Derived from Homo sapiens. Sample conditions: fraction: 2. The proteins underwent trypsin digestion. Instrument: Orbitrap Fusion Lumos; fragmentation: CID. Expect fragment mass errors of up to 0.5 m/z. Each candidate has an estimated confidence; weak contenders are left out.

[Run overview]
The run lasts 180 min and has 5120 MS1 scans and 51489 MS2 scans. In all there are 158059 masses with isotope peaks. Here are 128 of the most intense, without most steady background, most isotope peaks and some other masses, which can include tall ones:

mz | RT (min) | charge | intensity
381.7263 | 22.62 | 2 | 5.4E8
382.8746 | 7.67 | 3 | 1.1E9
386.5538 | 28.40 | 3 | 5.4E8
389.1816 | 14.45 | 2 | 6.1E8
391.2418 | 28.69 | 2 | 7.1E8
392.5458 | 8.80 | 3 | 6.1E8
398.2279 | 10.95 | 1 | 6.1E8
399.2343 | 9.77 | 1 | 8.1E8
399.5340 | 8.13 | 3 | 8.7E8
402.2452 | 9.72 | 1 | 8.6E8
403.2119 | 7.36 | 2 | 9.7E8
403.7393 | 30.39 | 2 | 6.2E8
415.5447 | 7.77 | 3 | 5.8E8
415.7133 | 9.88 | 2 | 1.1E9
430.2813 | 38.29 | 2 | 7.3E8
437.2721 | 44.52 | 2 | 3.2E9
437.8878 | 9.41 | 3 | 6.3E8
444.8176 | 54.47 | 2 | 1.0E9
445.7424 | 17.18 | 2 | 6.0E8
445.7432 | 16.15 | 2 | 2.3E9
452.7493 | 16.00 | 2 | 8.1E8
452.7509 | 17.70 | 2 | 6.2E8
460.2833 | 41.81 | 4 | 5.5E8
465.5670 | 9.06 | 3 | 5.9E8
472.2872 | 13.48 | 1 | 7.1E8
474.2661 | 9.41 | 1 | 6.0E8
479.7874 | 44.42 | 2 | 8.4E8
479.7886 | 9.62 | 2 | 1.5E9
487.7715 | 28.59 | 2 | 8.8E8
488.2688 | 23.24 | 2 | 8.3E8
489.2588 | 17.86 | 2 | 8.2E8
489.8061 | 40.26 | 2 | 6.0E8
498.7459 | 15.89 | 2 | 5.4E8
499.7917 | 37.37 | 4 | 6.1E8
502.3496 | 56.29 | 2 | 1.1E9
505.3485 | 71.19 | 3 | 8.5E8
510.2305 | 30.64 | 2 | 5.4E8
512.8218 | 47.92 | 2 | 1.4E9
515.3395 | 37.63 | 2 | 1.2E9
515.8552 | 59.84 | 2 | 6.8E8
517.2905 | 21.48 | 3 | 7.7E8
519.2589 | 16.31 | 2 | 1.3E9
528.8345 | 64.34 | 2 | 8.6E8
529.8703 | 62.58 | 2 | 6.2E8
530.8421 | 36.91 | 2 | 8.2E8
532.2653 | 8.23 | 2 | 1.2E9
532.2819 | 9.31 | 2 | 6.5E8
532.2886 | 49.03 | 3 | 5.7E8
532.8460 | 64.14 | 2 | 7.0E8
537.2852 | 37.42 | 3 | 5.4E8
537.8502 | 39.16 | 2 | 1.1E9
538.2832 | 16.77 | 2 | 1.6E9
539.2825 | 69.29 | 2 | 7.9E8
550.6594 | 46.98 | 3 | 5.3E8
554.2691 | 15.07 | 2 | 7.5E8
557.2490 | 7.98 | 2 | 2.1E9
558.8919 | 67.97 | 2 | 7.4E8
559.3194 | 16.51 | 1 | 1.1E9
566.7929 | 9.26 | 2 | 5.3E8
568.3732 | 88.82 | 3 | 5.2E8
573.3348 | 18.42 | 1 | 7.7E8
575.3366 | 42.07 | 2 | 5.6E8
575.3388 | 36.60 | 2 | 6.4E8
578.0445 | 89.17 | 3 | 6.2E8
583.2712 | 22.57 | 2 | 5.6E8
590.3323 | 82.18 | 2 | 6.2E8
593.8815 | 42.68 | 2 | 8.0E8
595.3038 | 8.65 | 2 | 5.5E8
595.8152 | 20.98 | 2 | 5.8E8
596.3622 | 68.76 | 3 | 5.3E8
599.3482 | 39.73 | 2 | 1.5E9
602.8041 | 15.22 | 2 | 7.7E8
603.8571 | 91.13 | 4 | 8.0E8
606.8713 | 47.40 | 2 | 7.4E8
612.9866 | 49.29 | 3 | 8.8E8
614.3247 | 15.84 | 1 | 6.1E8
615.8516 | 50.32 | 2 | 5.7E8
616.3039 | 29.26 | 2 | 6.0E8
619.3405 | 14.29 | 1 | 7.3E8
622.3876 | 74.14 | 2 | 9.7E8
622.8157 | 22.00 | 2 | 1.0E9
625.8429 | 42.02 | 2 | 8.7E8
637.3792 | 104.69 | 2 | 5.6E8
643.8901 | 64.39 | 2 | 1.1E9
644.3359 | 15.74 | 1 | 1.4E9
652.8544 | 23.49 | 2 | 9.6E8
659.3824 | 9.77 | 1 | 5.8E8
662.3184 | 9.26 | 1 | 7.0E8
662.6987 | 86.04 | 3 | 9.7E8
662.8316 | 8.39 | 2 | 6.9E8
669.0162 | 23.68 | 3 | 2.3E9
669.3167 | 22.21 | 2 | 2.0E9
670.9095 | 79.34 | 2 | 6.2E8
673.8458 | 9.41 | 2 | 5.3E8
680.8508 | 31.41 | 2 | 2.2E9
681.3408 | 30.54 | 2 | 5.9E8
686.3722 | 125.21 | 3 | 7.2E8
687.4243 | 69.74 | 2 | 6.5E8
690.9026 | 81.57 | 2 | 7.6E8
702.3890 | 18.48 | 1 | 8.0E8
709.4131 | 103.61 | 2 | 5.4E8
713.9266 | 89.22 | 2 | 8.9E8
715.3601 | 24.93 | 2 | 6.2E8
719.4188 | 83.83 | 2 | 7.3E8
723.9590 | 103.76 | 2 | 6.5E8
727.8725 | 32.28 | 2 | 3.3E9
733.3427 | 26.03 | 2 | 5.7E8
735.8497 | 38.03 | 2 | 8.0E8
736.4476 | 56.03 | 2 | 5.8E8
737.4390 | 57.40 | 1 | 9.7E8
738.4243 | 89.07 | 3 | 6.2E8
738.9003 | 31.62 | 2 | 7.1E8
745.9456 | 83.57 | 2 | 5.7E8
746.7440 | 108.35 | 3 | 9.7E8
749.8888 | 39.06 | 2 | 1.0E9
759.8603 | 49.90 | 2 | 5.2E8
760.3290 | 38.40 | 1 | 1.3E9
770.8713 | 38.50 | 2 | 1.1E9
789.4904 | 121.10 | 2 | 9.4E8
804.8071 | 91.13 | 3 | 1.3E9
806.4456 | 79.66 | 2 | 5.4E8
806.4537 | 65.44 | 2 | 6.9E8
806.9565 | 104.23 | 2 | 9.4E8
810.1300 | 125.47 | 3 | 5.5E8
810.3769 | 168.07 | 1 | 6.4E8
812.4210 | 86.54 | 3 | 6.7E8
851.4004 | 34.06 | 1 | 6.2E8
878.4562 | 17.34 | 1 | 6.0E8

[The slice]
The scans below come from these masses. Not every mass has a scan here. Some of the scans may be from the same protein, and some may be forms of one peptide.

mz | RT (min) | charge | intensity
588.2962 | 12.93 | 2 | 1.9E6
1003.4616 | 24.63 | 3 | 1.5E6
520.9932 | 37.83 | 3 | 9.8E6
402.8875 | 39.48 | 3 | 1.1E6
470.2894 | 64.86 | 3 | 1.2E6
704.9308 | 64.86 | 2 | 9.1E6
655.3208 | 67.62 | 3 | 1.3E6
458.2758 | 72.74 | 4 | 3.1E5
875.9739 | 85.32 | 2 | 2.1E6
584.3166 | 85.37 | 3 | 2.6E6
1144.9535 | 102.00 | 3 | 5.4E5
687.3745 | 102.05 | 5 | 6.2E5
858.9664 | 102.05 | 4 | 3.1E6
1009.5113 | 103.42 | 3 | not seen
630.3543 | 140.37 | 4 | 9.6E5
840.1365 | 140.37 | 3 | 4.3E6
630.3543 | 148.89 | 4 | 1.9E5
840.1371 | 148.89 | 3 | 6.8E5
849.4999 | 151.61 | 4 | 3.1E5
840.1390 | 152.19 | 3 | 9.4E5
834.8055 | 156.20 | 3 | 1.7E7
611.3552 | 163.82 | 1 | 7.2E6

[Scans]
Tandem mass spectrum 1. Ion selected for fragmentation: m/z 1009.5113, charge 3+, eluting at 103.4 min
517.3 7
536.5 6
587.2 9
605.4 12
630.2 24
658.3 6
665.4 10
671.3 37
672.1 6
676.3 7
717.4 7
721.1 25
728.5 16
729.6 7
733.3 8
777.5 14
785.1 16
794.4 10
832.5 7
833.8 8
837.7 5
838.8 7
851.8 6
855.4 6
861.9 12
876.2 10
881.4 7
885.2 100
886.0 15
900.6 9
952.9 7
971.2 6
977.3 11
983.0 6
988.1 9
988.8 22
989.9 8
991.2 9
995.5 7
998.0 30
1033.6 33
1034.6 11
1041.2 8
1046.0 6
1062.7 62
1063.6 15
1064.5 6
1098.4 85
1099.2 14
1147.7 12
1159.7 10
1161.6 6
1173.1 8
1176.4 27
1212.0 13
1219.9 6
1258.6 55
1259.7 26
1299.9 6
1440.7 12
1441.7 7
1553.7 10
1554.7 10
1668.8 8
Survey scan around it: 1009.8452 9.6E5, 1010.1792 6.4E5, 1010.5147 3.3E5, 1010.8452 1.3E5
Possible peptides:
- (tmt)-EVFSSC(cam)SSEVVLNTPQPSALEC(cam)K(tmt) (prob. 90%)
Protein: Isoform 2 of Neuroblast differentiation-associated protein AHNAK (AHNAK, Q09666-2)
Fragment assignments: 536.5 y2, 665.4 y3, 1033.6 y7, 517.3 y7^2, 1161.6 y8, 1258.6 y9, 794.4 y12^2, 1212.0 y20^2, 605.4 b3, 671.3 b10^2, 1440.7 b11, 721.1 b11^2, 1553.7 b12, 777.5 b12^2, 885.2 b14^2, 1046.0 b17^2, 832.5 y5-NH3, 728.5 y11-H2O^2, 785.1 y12-H2O^2, 1668.8 y13-NH3, 988.8 b16-H2O^2, 1034.6 y7 13C, 1259.7 y9 13C, 1441.7 b11 13C, 1554.7 b12 13C

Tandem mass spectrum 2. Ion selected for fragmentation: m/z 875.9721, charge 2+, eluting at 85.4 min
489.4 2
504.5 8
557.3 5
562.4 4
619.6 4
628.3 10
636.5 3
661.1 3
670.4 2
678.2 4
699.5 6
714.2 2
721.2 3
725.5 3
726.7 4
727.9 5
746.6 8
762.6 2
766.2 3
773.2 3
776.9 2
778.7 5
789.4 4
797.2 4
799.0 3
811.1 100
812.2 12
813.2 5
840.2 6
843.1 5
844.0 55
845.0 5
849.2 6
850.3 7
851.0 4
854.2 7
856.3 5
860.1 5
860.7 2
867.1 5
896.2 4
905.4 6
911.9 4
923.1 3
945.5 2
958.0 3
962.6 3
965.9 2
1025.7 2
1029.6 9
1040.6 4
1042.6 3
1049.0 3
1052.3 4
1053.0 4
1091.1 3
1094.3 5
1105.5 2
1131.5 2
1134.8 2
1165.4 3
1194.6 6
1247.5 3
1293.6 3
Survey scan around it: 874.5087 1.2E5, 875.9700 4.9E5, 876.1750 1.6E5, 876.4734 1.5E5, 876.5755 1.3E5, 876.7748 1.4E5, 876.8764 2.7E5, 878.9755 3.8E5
Possible peptides:
- (tmt)-DLVAAFDNGDQK(tmt) (prob. 90%)
Protein: LisH domain-containing protein ARMC9 (ARMC9, Q7Z3E5)
Fragment assignments: 905.4 y6, 1194.6 y9, 1293.6 y10, 557.3 b3, 628.3 b4, 699.5 b5, 1247.5 b10, 1105.5 y8-H2O

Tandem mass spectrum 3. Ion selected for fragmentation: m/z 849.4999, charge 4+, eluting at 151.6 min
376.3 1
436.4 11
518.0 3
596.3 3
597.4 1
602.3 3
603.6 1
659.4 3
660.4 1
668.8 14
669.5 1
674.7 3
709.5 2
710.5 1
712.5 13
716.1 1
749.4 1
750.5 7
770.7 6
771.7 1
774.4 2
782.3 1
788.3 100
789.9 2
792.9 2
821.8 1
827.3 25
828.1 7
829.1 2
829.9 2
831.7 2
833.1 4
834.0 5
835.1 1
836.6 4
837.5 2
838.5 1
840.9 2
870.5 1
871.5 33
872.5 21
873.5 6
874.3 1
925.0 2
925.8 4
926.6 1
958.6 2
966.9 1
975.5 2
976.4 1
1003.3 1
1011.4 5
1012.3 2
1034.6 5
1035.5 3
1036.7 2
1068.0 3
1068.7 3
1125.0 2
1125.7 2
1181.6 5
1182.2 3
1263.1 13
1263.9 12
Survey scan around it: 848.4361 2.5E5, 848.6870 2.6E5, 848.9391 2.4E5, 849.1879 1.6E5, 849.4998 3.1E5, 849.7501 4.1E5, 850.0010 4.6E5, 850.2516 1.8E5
Possible peptides:
- (tmt)-GILQLDK(tmt)VDVIPVTAINLYPDGPEK(tmt) (prob. 99%)
Protein: Glycoprotein integral membrane protein 1 (GINM1, Q9NU53)
Fragment assignments: 602.3 y3, 659.4 y4, 871.5 y6, 436.4 y6^2, 1034.6 y7, 518.0 y7^2, 770.7 b10^2, 827.3 b11^2, 1011.4 b15^2, 1068.0 b16^2, 1181.6 b18^2, 1263.1 b19^2, 660.4 y4 13C, 872.5 y6 13C

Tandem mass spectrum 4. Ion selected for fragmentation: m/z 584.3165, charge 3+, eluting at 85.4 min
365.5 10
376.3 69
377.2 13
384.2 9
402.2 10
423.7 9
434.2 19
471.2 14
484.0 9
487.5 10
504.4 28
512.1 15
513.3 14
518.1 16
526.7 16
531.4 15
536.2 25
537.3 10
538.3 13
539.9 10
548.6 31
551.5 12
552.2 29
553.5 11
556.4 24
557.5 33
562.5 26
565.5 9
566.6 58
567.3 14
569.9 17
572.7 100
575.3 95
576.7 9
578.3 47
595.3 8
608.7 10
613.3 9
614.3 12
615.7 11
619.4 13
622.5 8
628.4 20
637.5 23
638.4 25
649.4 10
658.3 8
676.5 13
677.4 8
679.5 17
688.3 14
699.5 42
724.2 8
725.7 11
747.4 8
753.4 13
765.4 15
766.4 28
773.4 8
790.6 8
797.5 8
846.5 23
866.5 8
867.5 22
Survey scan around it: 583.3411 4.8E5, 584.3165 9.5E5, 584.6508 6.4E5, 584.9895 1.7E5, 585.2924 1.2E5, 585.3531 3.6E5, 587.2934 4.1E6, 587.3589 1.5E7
The same neutral mass as scan 2, in a different charge state and at about the same time. Recurring here: scan 2's b3, b4 and b5.
Possible peptides:
- (tmt)-DLVAAFDNGDQK(tmt) (prob. 99%)
Protein: LisH domain-containing protein ARMC9 (ARMC9, Q7Z3E5)
Fragment assignments: 376.3 y1, 504.4 y2, 619.4 y3, 562.5 y8^2, 557.5 b3, 628.4 b4, 699.5 b5, 846.5 b6, 538.3 b8^2, 566.6 b9^2, 688.3 b11^2, 773.4 y5-NH3, 578.3 parent-H2O^3, 377.2 y1 13C

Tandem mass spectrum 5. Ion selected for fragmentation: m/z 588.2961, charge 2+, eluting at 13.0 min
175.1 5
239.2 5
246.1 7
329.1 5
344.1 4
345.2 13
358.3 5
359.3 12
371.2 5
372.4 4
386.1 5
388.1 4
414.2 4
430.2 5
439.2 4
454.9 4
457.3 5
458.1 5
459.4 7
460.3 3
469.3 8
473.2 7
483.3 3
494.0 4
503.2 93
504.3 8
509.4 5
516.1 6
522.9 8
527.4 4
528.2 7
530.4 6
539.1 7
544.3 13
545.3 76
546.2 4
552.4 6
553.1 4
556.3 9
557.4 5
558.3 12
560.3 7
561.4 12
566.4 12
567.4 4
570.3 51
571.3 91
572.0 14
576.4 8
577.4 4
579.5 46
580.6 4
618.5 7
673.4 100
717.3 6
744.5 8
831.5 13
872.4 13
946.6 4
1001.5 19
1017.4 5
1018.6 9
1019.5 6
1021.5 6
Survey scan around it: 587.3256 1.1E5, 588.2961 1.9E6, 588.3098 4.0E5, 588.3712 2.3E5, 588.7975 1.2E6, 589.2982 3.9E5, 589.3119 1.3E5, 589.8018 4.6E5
Possible peptides:
- (tmt)-DNVDAQER (prob. 99%)
Protein: Zinc finger protein 106 (ZNF106, Q9H2Y7)
Fragment assignments: 175.1 y1, 503.2 y4, 717.3 y6, 359.3 y6^2, 831.5 y7, 345.2 b1, 558.3 b3, 673.4 b4, 744.5 b5, 872.4 b6, 1001.5 b7, 414.2 y3-H2O, 530.4 a3, 579.5 parent-H2O^2, 504.3 y4 13C

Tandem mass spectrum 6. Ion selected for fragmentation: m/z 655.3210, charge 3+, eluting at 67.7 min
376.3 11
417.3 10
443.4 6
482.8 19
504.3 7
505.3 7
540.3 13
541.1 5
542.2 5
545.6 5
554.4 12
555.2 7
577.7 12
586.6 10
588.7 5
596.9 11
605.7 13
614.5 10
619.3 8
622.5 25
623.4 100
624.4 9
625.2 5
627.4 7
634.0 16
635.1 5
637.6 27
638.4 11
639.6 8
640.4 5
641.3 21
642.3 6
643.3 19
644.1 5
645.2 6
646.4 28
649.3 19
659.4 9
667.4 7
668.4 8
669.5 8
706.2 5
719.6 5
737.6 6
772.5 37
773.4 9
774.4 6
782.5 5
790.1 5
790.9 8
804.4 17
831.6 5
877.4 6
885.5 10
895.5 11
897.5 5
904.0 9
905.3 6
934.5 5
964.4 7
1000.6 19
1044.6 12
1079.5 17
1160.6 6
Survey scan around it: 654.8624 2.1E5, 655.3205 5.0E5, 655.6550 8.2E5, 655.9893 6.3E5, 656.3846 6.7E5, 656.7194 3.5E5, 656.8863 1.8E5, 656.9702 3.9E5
Possible peptides:
- (tmt)-ISNDLLDC(cam)YSHNQR (prob. 99%)
Protein: LisH domain-containing protein ARMC9 (ARMC9, Q7Z3E5)
Fragment assignments: 417.3 y3, 554.4 y4, 641.3 y5, 804.4 y6, 964.4 y7, 482.8 y7^2, 1079.5 y8, 540.3 y8^2, 596.9 y9^2, 659.4 b4, 772.5 b5, 885.5 b6, 1000.6 b7, 1160.6 b8, 831.6 b12^2, 895.5 b13^2, 623.4 y5-H2O, 624.4 y5-H2O 13C, 642.3 y5 13C, 773.4 b5 13C

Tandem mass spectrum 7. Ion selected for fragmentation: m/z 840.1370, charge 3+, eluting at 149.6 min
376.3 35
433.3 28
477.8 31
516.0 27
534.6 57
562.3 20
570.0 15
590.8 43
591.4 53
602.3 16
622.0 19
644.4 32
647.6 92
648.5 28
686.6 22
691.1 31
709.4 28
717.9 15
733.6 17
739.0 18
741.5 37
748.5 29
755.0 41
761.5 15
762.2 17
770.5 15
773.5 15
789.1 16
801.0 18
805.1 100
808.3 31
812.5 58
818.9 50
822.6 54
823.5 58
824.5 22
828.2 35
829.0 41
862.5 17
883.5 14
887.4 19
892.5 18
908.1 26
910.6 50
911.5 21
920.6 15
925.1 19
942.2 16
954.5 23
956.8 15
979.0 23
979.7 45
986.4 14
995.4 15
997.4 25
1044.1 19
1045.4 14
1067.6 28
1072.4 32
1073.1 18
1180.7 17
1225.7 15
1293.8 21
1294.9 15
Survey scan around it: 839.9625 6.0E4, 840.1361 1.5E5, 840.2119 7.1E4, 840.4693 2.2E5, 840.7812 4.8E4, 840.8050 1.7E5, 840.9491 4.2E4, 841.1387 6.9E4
Possible peptides:
- (tmt)-LQNGLQALLISDLSNM(ox)EGK(tmt) (prob. 99%)
Protein: Nardilysin (NRDC, O43847)
Fragment assignments: 376.3 y1, 433.3 y2, 562.3 y3, 709.4 y4, 823.5 y5, 910.6 y6, 570.0 y8^2, 1225.7 y9, 818.9 y13^2, 883.5 b6, 954.5 b7, 1067.6 b8, 1180.7 b9, 590.8 b9^2, 1293.8 b10, 647.6 b10^2, 691.1 b11^2, 748.5 b12^2, 805.1 b13^2, 979.0 b16^2, 1072.4 b18^2, 892.5 y6-H2O, 824.5 y5 13C, 911.5 y6 13C, 1294.9 b10 13C

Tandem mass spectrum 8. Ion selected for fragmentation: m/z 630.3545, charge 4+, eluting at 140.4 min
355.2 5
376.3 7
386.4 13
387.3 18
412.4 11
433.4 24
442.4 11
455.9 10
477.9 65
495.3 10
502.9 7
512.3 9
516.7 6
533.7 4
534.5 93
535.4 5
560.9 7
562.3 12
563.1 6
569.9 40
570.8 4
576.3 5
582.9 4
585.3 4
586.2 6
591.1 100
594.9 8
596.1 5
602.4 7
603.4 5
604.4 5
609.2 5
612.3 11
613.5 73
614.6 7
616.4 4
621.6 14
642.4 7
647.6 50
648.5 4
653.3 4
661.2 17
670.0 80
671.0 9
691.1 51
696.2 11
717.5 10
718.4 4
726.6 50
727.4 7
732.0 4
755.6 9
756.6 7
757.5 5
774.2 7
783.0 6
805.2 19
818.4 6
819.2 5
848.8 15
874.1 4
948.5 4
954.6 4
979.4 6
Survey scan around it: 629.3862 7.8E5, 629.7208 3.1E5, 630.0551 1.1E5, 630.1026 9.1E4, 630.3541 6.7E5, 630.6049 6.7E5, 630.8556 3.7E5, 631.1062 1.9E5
The same neutral mass as scan 7, in a different charge state, but 9 min earlier. The peaks in common include that scan's b10^2, b11^2, b13^2, y1, y2, y3, y8^2 and y13^2.
Possible peptides:
- (tmt)-LQNGLQALLISDLSNM(ox)EGK(tmt) (prob. 99%)
Protein: Nardilysin (NRDC, O43847)
Fragment assignments: 376.3 y1, 433.4 y2, 562.3 y3, 412.4 y5^2, 455.9 y6^2, 512.3 y7^2, 569.9 y8^2, 613.5 y9^2, 670.0 y10^2, 726.6 y11^2, 783.0 y12^2, 818.4 y13^2, 585.3 b3, 642.4 b4, 755.6 b5, 442.4 b6^2, 954.6 b7, 477.9 b7^2, 534.5 b8^2, 591.1 b9^2, 647.6 b10^2, 691.1 b11^2, 805.2 b13^2, 848.8 b14^2, 717.5 y11-H2O^2, 563.1 y3 13C

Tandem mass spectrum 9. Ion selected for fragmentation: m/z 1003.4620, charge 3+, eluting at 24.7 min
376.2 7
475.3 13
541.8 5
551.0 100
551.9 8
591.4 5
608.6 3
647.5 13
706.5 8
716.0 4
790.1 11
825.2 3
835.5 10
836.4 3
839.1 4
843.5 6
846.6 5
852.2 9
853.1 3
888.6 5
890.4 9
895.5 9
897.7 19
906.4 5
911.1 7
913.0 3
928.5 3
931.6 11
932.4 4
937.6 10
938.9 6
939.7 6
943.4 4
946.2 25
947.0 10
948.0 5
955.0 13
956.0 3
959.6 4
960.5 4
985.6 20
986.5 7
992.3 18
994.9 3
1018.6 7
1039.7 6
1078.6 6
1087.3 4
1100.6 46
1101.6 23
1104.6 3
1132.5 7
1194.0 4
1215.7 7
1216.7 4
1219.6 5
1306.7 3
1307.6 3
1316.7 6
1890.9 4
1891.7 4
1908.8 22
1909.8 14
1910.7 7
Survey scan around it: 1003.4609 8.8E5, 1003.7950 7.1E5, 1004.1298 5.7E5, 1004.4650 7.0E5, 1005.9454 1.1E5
Possible peptides:
- (tmt)-NGGTNEESNSSGNTNTDPPAEDSQK(tmt) (prob. 99%)
Protein: Trimethylguanosine synthase (TGS1, Q96RS0)
Fragment assignments: 376.2 y1, 591.4 y3, 706.5 y4, 835.5 y5, 906.4 y6, 1100.6 y8, 551.0 y8^2, 1215.7 y9, 608.6 y9^2, 1316.7 y10, 716.0 y11^2, 852.2 y14^2, 895.5 y15^2, 938.9 y16^2, 1039.7 y18^2, 931.6 b7, 1018.6 b8, 1132.5 b9, 1219.6 b10, 1306.7 b11, 790.1 b14^2, 897.7 b16^2, 1908.8 b17, 955.0 b17^2, 985.6 y7-H2O, 1890.9 b17-H2O, 946.2 b17-H2O^2, 1078.6 b20-H2O^2, 836.4 y5 13C, 932.4 b7 13C, 1101.6 y8 13C, 1216.7 y9 13C, 1307.6 b11 13C, 1891.7 b17-H2O 13C, 1909.8 b17 13C

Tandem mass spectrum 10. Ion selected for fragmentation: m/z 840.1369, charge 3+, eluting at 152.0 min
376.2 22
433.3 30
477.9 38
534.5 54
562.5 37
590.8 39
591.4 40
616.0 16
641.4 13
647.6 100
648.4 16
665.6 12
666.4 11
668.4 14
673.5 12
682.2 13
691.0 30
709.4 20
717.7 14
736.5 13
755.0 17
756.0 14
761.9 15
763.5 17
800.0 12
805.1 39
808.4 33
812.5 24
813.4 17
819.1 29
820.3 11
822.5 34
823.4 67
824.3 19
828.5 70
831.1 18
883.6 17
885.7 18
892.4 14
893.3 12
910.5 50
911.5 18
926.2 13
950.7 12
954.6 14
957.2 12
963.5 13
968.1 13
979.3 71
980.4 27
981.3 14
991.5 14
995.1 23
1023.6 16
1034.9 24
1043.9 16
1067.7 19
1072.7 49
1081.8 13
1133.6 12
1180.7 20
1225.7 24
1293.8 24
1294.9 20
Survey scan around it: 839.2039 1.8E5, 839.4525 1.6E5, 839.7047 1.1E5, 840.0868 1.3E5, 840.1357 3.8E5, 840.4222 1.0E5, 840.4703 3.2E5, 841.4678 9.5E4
Same neutral mass as scan 8, in a different charge state, but 12 min later. Recurring here: that scan's b8^2, b9^2, b10^2, b11^2, b13^2, y1, y2 and y3.
Possible peptides:
- (tmt)-LQNGLQALLISDLSNM(ox)EGK(tmt) (prob. 99%)
Protein: Nardilysin (NRDC, O43847)
Fragment assignments: 376.2 y1, 433.3 y2, 562.5 y3, 709.4 y4, 823.4 y5, 910.5 y6, 1023.6 y7, 1225.7 y9, 883.6 b6, 954.6 b7, 477.9 b7^2, 1067.7 b8, 534.5 b8^2, 1180.7 b9, 590.8 b9^2, 1293.8 b10, 647.6 b10^2, 691.0 b11^2, 805.1 b13^2, 979.3 b16^2, 1043.9 b17^2, 824.3 y5 13C, 911.5 y6 13C, 1294.9 b10 13C

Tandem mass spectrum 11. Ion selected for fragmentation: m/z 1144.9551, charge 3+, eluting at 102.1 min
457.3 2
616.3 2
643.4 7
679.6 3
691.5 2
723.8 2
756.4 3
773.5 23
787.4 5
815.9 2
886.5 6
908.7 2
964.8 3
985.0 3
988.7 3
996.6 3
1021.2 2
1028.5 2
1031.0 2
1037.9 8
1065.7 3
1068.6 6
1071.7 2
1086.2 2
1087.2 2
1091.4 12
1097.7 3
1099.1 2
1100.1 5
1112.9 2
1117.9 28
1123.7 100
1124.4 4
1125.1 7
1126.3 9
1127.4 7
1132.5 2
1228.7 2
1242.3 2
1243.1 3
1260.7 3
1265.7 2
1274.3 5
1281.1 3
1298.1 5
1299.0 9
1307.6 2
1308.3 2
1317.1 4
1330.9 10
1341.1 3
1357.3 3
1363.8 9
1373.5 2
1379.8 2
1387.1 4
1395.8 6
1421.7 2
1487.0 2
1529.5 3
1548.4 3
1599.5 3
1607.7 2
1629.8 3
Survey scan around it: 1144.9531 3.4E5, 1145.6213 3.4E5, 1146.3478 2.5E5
Possible peptides:
- (tmt)-NIADLM(ox)TQAGVEELESENK(tmt)IPATQK(tmt) (prob. 99%)
Protein: Heat shock factor-binding protein 1 (HSBP1, O75506)
Fragment assignments: 773.5 y5, 1487.0 y9, 908.7 y12^2, 1037.9 y14^2, 1395.8 y21^2, 457.3 b2, 643.4 b4, 1132.5 b8, 1260.7 b10, 1274.3 b19^2, 1330.9 b20^2, 1529.5 b24^2

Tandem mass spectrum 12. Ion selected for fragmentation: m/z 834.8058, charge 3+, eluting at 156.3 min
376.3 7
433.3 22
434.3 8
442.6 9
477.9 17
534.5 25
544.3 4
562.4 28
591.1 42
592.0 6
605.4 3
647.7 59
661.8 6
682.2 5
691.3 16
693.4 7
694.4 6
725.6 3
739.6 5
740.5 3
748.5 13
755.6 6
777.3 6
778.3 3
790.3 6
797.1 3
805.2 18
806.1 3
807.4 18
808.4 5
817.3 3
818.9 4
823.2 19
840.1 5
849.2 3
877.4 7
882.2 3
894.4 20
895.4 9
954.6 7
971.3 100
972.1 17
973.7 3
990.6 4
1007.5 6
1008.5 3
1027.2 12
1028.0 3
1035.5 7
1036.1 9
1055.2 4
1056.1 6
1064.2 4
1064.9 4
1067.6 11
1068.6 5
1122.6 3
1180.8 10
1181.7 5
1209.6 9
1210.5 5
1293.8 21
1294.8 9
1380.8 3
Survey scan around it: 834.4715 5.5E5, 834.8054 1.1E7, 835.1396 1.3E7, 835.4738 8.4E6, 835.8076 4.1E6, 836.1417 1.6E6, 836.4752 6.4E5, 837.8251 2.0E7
Relative to scan 10, this peptide measures about 15.99 Da lighter. The peaks in common include scan 10's b9^2, b10, b10^2, b11^2, b13^2, y1, y2 and y3. Shifted by that mass, divided by the ion's charge: that scan's b16^2 to 971.3, y4 to 693.4, y5 to 807.4, y6 to 894.4, y7 to 1007.5.
Possible peptides:
- (tmt)-LQNGLQALLISDLSNMEGK(tmt) (prob. 99%)
Protein: Nardilysin (NRDC, O43847)
Fragment assignments: 376.3 y1, 433.3 y2, 562.4 y3, 693.4 y4, 807.4 y5, 894.4 y6, 1007.5 y7, 1122.6 y8, 1209.6 y9, 605.4 y9^2, 661.8 y10^2, 755.6 b5, 442.6 b6^2, 954.6 b7, 477.9 b7^2, 1067.6 b8, 534.5 b8^2, 1180.8 b9, 591.1 b9^2, 1293.8 b10, 647.7 b10^2, 1380.8 b11, 691.3 b11^2, 748.5 b12^2, 805.2 b13^2, 971.3 b16^2, 1064.2 b18^2, 544.3 y3-H2O, 877.4 y6-NH3, 990.6 y7-NH3, 1055.2 b18-H2O^2, 434.3 y2 13C, 808.4 y5 13C, 895.4 y6 13C, 1008.5 y7 13C, 1068.6 b8 13C, 1181.7 b9 13C, 1210.5 y9 13C, 1294.8 b10 13C

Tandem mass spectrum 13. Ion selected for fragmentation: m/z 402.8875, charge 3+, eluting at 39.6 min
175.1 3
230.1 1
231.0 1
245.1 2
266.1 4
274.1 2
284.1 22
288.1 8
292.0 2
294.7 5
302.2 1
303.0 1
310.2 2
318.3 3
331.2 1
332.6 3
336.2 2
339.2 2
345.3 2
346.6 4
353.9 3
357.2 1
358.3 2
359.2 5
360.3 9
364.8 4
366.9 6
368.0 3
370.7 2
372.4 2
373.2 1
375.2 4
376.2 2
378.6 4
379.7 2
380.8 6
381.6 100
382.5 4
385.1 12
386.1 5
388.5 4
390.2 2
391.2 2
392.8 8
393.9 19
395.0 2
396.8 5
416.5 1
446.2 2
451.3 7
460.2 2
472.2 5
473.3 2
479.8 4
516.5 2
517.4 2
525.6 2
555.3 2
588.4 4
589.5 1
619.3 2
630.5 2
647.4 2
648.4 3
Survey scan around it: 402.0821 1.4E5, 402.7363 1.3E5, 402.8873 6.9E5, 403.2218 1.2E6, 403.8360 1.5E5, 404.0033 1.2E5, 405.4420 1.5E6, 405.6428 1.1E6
Possible peptides:
- (tmt)-ELM(ox)HYLR (prob. 90%)
Protein: Condensin-2 complex subunit D3 (NCAPD3, P42695)
Fragment assignments: 175.1 y1, 288.1 y2, 451.3 y3, 588.4 y4, 294.7 y4^2, 359.2 b1, 472.2 b2, 619.3 b3, 378.6 b4^2, 460.2 b5^2, 589.5 y4 13C

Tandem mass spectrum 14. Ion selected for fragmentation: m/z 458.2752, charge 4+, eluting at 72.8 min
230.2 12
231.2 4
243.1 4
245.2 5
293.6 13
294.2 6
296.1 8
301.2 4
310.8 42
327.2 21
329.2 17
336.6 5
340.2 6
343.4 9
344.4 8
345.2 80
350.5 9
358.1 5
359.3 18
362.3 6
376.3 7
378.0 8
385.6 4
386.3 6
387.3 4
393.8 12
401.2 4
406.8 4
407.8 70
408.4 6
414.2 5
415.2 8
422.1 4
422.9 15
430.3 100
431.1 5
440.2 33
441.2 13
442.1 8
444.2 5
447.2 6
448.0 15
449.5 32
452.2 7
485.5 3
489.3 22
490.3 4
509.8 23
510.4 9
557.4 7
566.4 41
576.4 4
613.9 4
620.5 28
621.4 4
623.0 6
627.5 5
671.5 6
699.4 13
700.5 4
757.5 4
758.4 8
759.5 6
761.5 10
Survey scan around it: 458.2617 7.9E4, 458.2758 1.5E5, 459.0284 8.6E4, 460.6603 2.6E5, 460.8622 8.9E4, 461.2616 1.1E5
Possible peptides:
- (tmt)-C(cam)VPLLTGHPHLK(tmt) (prob. 95%)
Protein: PH domain leucine-rich repeat-containing protein phosphatase 1 (PHLPP1, O60346)
Fragment assignments: 376.3 y1, 509.8 y7^2, 566.4 y8^2, 378.0 y8^3, 623.0 y9^2, 699.4 b4, 359.3 y1-NH3, 489.3 y2 or b2, 700.5 b4 13C

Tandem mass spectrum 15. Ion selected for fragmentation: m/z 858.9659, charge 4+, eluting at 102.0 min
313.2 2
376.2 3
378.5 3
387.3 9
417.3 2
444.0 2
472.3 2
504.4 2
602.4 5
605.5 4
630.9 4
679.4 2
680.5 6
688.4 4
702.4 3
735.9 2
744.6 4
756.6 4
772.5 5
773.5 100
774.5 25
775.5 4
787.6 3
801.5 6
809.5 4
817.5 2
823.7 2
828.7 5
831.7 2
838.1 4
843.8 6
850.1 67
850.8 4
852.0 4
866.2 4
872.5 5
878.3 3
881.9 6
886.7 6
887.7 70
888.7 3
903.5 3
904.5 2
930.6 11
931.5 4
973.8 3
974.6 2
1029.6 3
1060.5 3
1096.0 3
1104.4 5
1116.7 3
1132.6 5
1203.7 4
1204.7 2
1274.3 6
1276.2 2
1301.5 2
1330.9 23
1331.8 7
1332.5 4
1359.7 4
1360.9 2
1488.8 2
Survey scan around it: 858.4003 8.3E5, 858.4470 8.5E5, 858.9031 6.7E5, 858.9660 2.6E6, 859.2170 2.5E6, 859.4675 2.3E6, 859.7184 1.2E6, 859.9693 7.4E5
Same neutral mass as scan 11, at another charge and at about the same time. The peaks in common include that scan's b8, b19^2, b20^2 and y5.
Possible peptides:
- (tmt)-NIADLM(ox)TQAGVEELESENK(tmt)IPATQK(tmt) (prob. 99%)
Protein: Heat shock factor-binding protein 1 (HSBP1, O75506)
Fragment assignments: 504.4 y2, 605.5 y3, 773.5 y5, 387.3 y5^2, 886.7 y6, 787.6 y10^2, 903.5 b6, 1132.6 b8, 1203.7 b9, 1359.7 b11, 1488.8 b12, 809.5 b13^2, 866.2 b14^2, 930.6 b15^2, 1274.3 b19^2, 1330.9 b20^2, 774.5 y5 13C, 1204.7 b9 13C, 1360.9 b11 13C

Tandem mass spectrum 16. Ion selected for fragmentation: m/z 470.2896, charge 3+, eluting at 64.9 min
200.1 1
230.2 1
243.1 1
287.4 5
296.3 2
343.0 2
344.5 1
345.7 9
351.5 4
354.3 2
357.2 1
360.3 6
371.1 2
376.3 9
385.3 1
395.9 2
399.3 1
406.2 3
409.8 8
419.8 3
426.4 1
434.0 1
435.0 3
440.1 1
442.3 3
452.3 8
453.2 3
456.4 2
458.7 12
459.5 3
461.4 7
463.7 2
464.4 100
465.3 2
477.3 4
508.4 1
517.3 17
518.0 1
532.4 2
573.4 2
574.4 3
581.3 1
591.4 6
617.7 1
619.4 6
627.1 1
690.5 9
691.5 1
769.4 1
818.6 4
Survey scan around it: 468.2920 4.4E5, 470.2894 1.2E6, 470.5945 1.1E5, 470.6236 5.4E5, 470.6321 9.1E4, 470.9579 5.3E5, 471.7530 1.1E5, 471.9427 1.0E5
Possible peptides:
- (tmt)-LYLAQNTK(tmt) (prob. 99%)
Protein: LisH domain-containing protein ARMC9 (ARMC9, Q7Z3E5)
Fragment assignments: 376.3 y1, 477.3 y2, 591.4 y3, 296.3 y3^2, 360.3 y4^2, 452.3 y6^2, 619.4 b3, 690.5 b4, 345.7 b4^2, 818.6 b5, 409.8 b5^2, 517.3 b7^2, 574.4 y3-NH3, 464.4 parent-H2O^3, 691.5 b4 13C

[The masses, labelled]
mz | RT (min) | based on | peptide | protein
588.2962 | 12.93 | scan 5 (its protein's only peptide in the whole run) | (tmt)-DNVDAQER | ZNF106 (rests on one peptide)
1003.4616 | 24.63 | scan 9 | (tmt)-NGGTNEESNSSGNTNTDPPAEDSQK(tmt) | TGS1
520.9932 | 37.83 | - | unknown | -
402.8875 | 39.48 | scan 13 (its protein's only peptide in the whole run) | (tmt)-ELM(ox)HYLR | NCAPD3 (rests on one peptide)
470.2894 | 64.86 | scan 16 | (tmt)-LYLAQNTK(tmt) | ARMC9
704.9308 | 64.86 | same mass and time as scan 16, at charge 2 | (tmt)-LYLAQNTK(tmt) | ARMC9
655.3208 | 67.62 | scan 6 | (tmt)-ISNDLLDC(cam)YSHNQR | ARMC9
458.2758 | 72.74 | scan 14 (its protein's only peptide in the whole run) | (tmt)-C(cam)VPLLTGHPHLK(tmt) | PHLPP1 (rests on one peptide)
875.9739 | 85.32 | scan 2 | (tmt)-DLVAAFDNGDQK(tmt) | ARMC9
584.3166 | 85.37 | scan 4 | (tmt)-DLVAAFDNGDQK(tmt) | ARMC9
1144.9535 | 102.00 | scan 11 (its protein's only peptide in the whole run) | (tmt)-NIADLM(ox)TQAGVEELESENK(tmt)IPATQK(tmt) | HSBP1 (rests on one peptide)
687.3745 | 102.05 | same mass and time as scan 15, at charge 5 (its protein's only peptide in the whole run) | (tmt)-NIADLM(ox)TQAGVEELESENK(tmt)IPATQK(tmt) | HSBP1 (rests on one peptide)
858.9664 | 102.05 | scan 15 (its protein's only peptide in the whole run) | (tmt)-NIADLM(ox)TQAGVEELESENK(tmt)IPATQK(tmt) | HSBP1 (rests on one peptide)
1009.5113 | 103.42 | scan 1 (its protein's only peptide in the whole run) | (tmt)-EVFSSC(cam)SSEVVLNTPQPSALEC(cam)K(tmt) | AHNAK (rests on one peptide)
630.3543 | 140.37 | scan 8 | (tmt)-LQNGLQALLISDLSNM(ox)EGK(tmt) | NRDC
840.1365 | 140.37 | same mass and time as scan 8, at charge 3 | (tmt)-LQNGLQALLISDLSNM(ox)EGK(tmt) | NRDC
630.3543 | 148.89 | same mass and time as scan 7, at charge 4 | (tmt)-LQNGLQALLISDLSNM(ox)EGK(tmt) | NRDC
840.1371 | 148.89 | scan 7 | (tmt)-LQNGLQALLISDLSNM(ox)EGK(tmt) | NRDC
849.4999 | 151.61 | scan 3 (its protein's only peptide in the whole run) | (tmt)-GILQLDK(tmt)VDVIPVTAINLYPDGPEK(tmt) | GINM1 (rests on one peptide)
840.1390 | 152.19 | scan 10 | (tmt)-LQNGLQALLISDLSNM(ox)EGK(tmt) | NRDC
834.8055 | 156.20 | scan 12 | (tmt)-LQNGLQALLISDLSNMEGK(tmt) | NRDC
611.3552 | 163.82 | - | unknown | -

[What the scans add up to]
- Scans 2, 4, 6 and 16: 3 peptides of LisH domain-containing protein ARMC9 (ARMC9, Q7Z3E5). These scans cover residues 61-72, 361-374 and 406-413 of its 818 residues.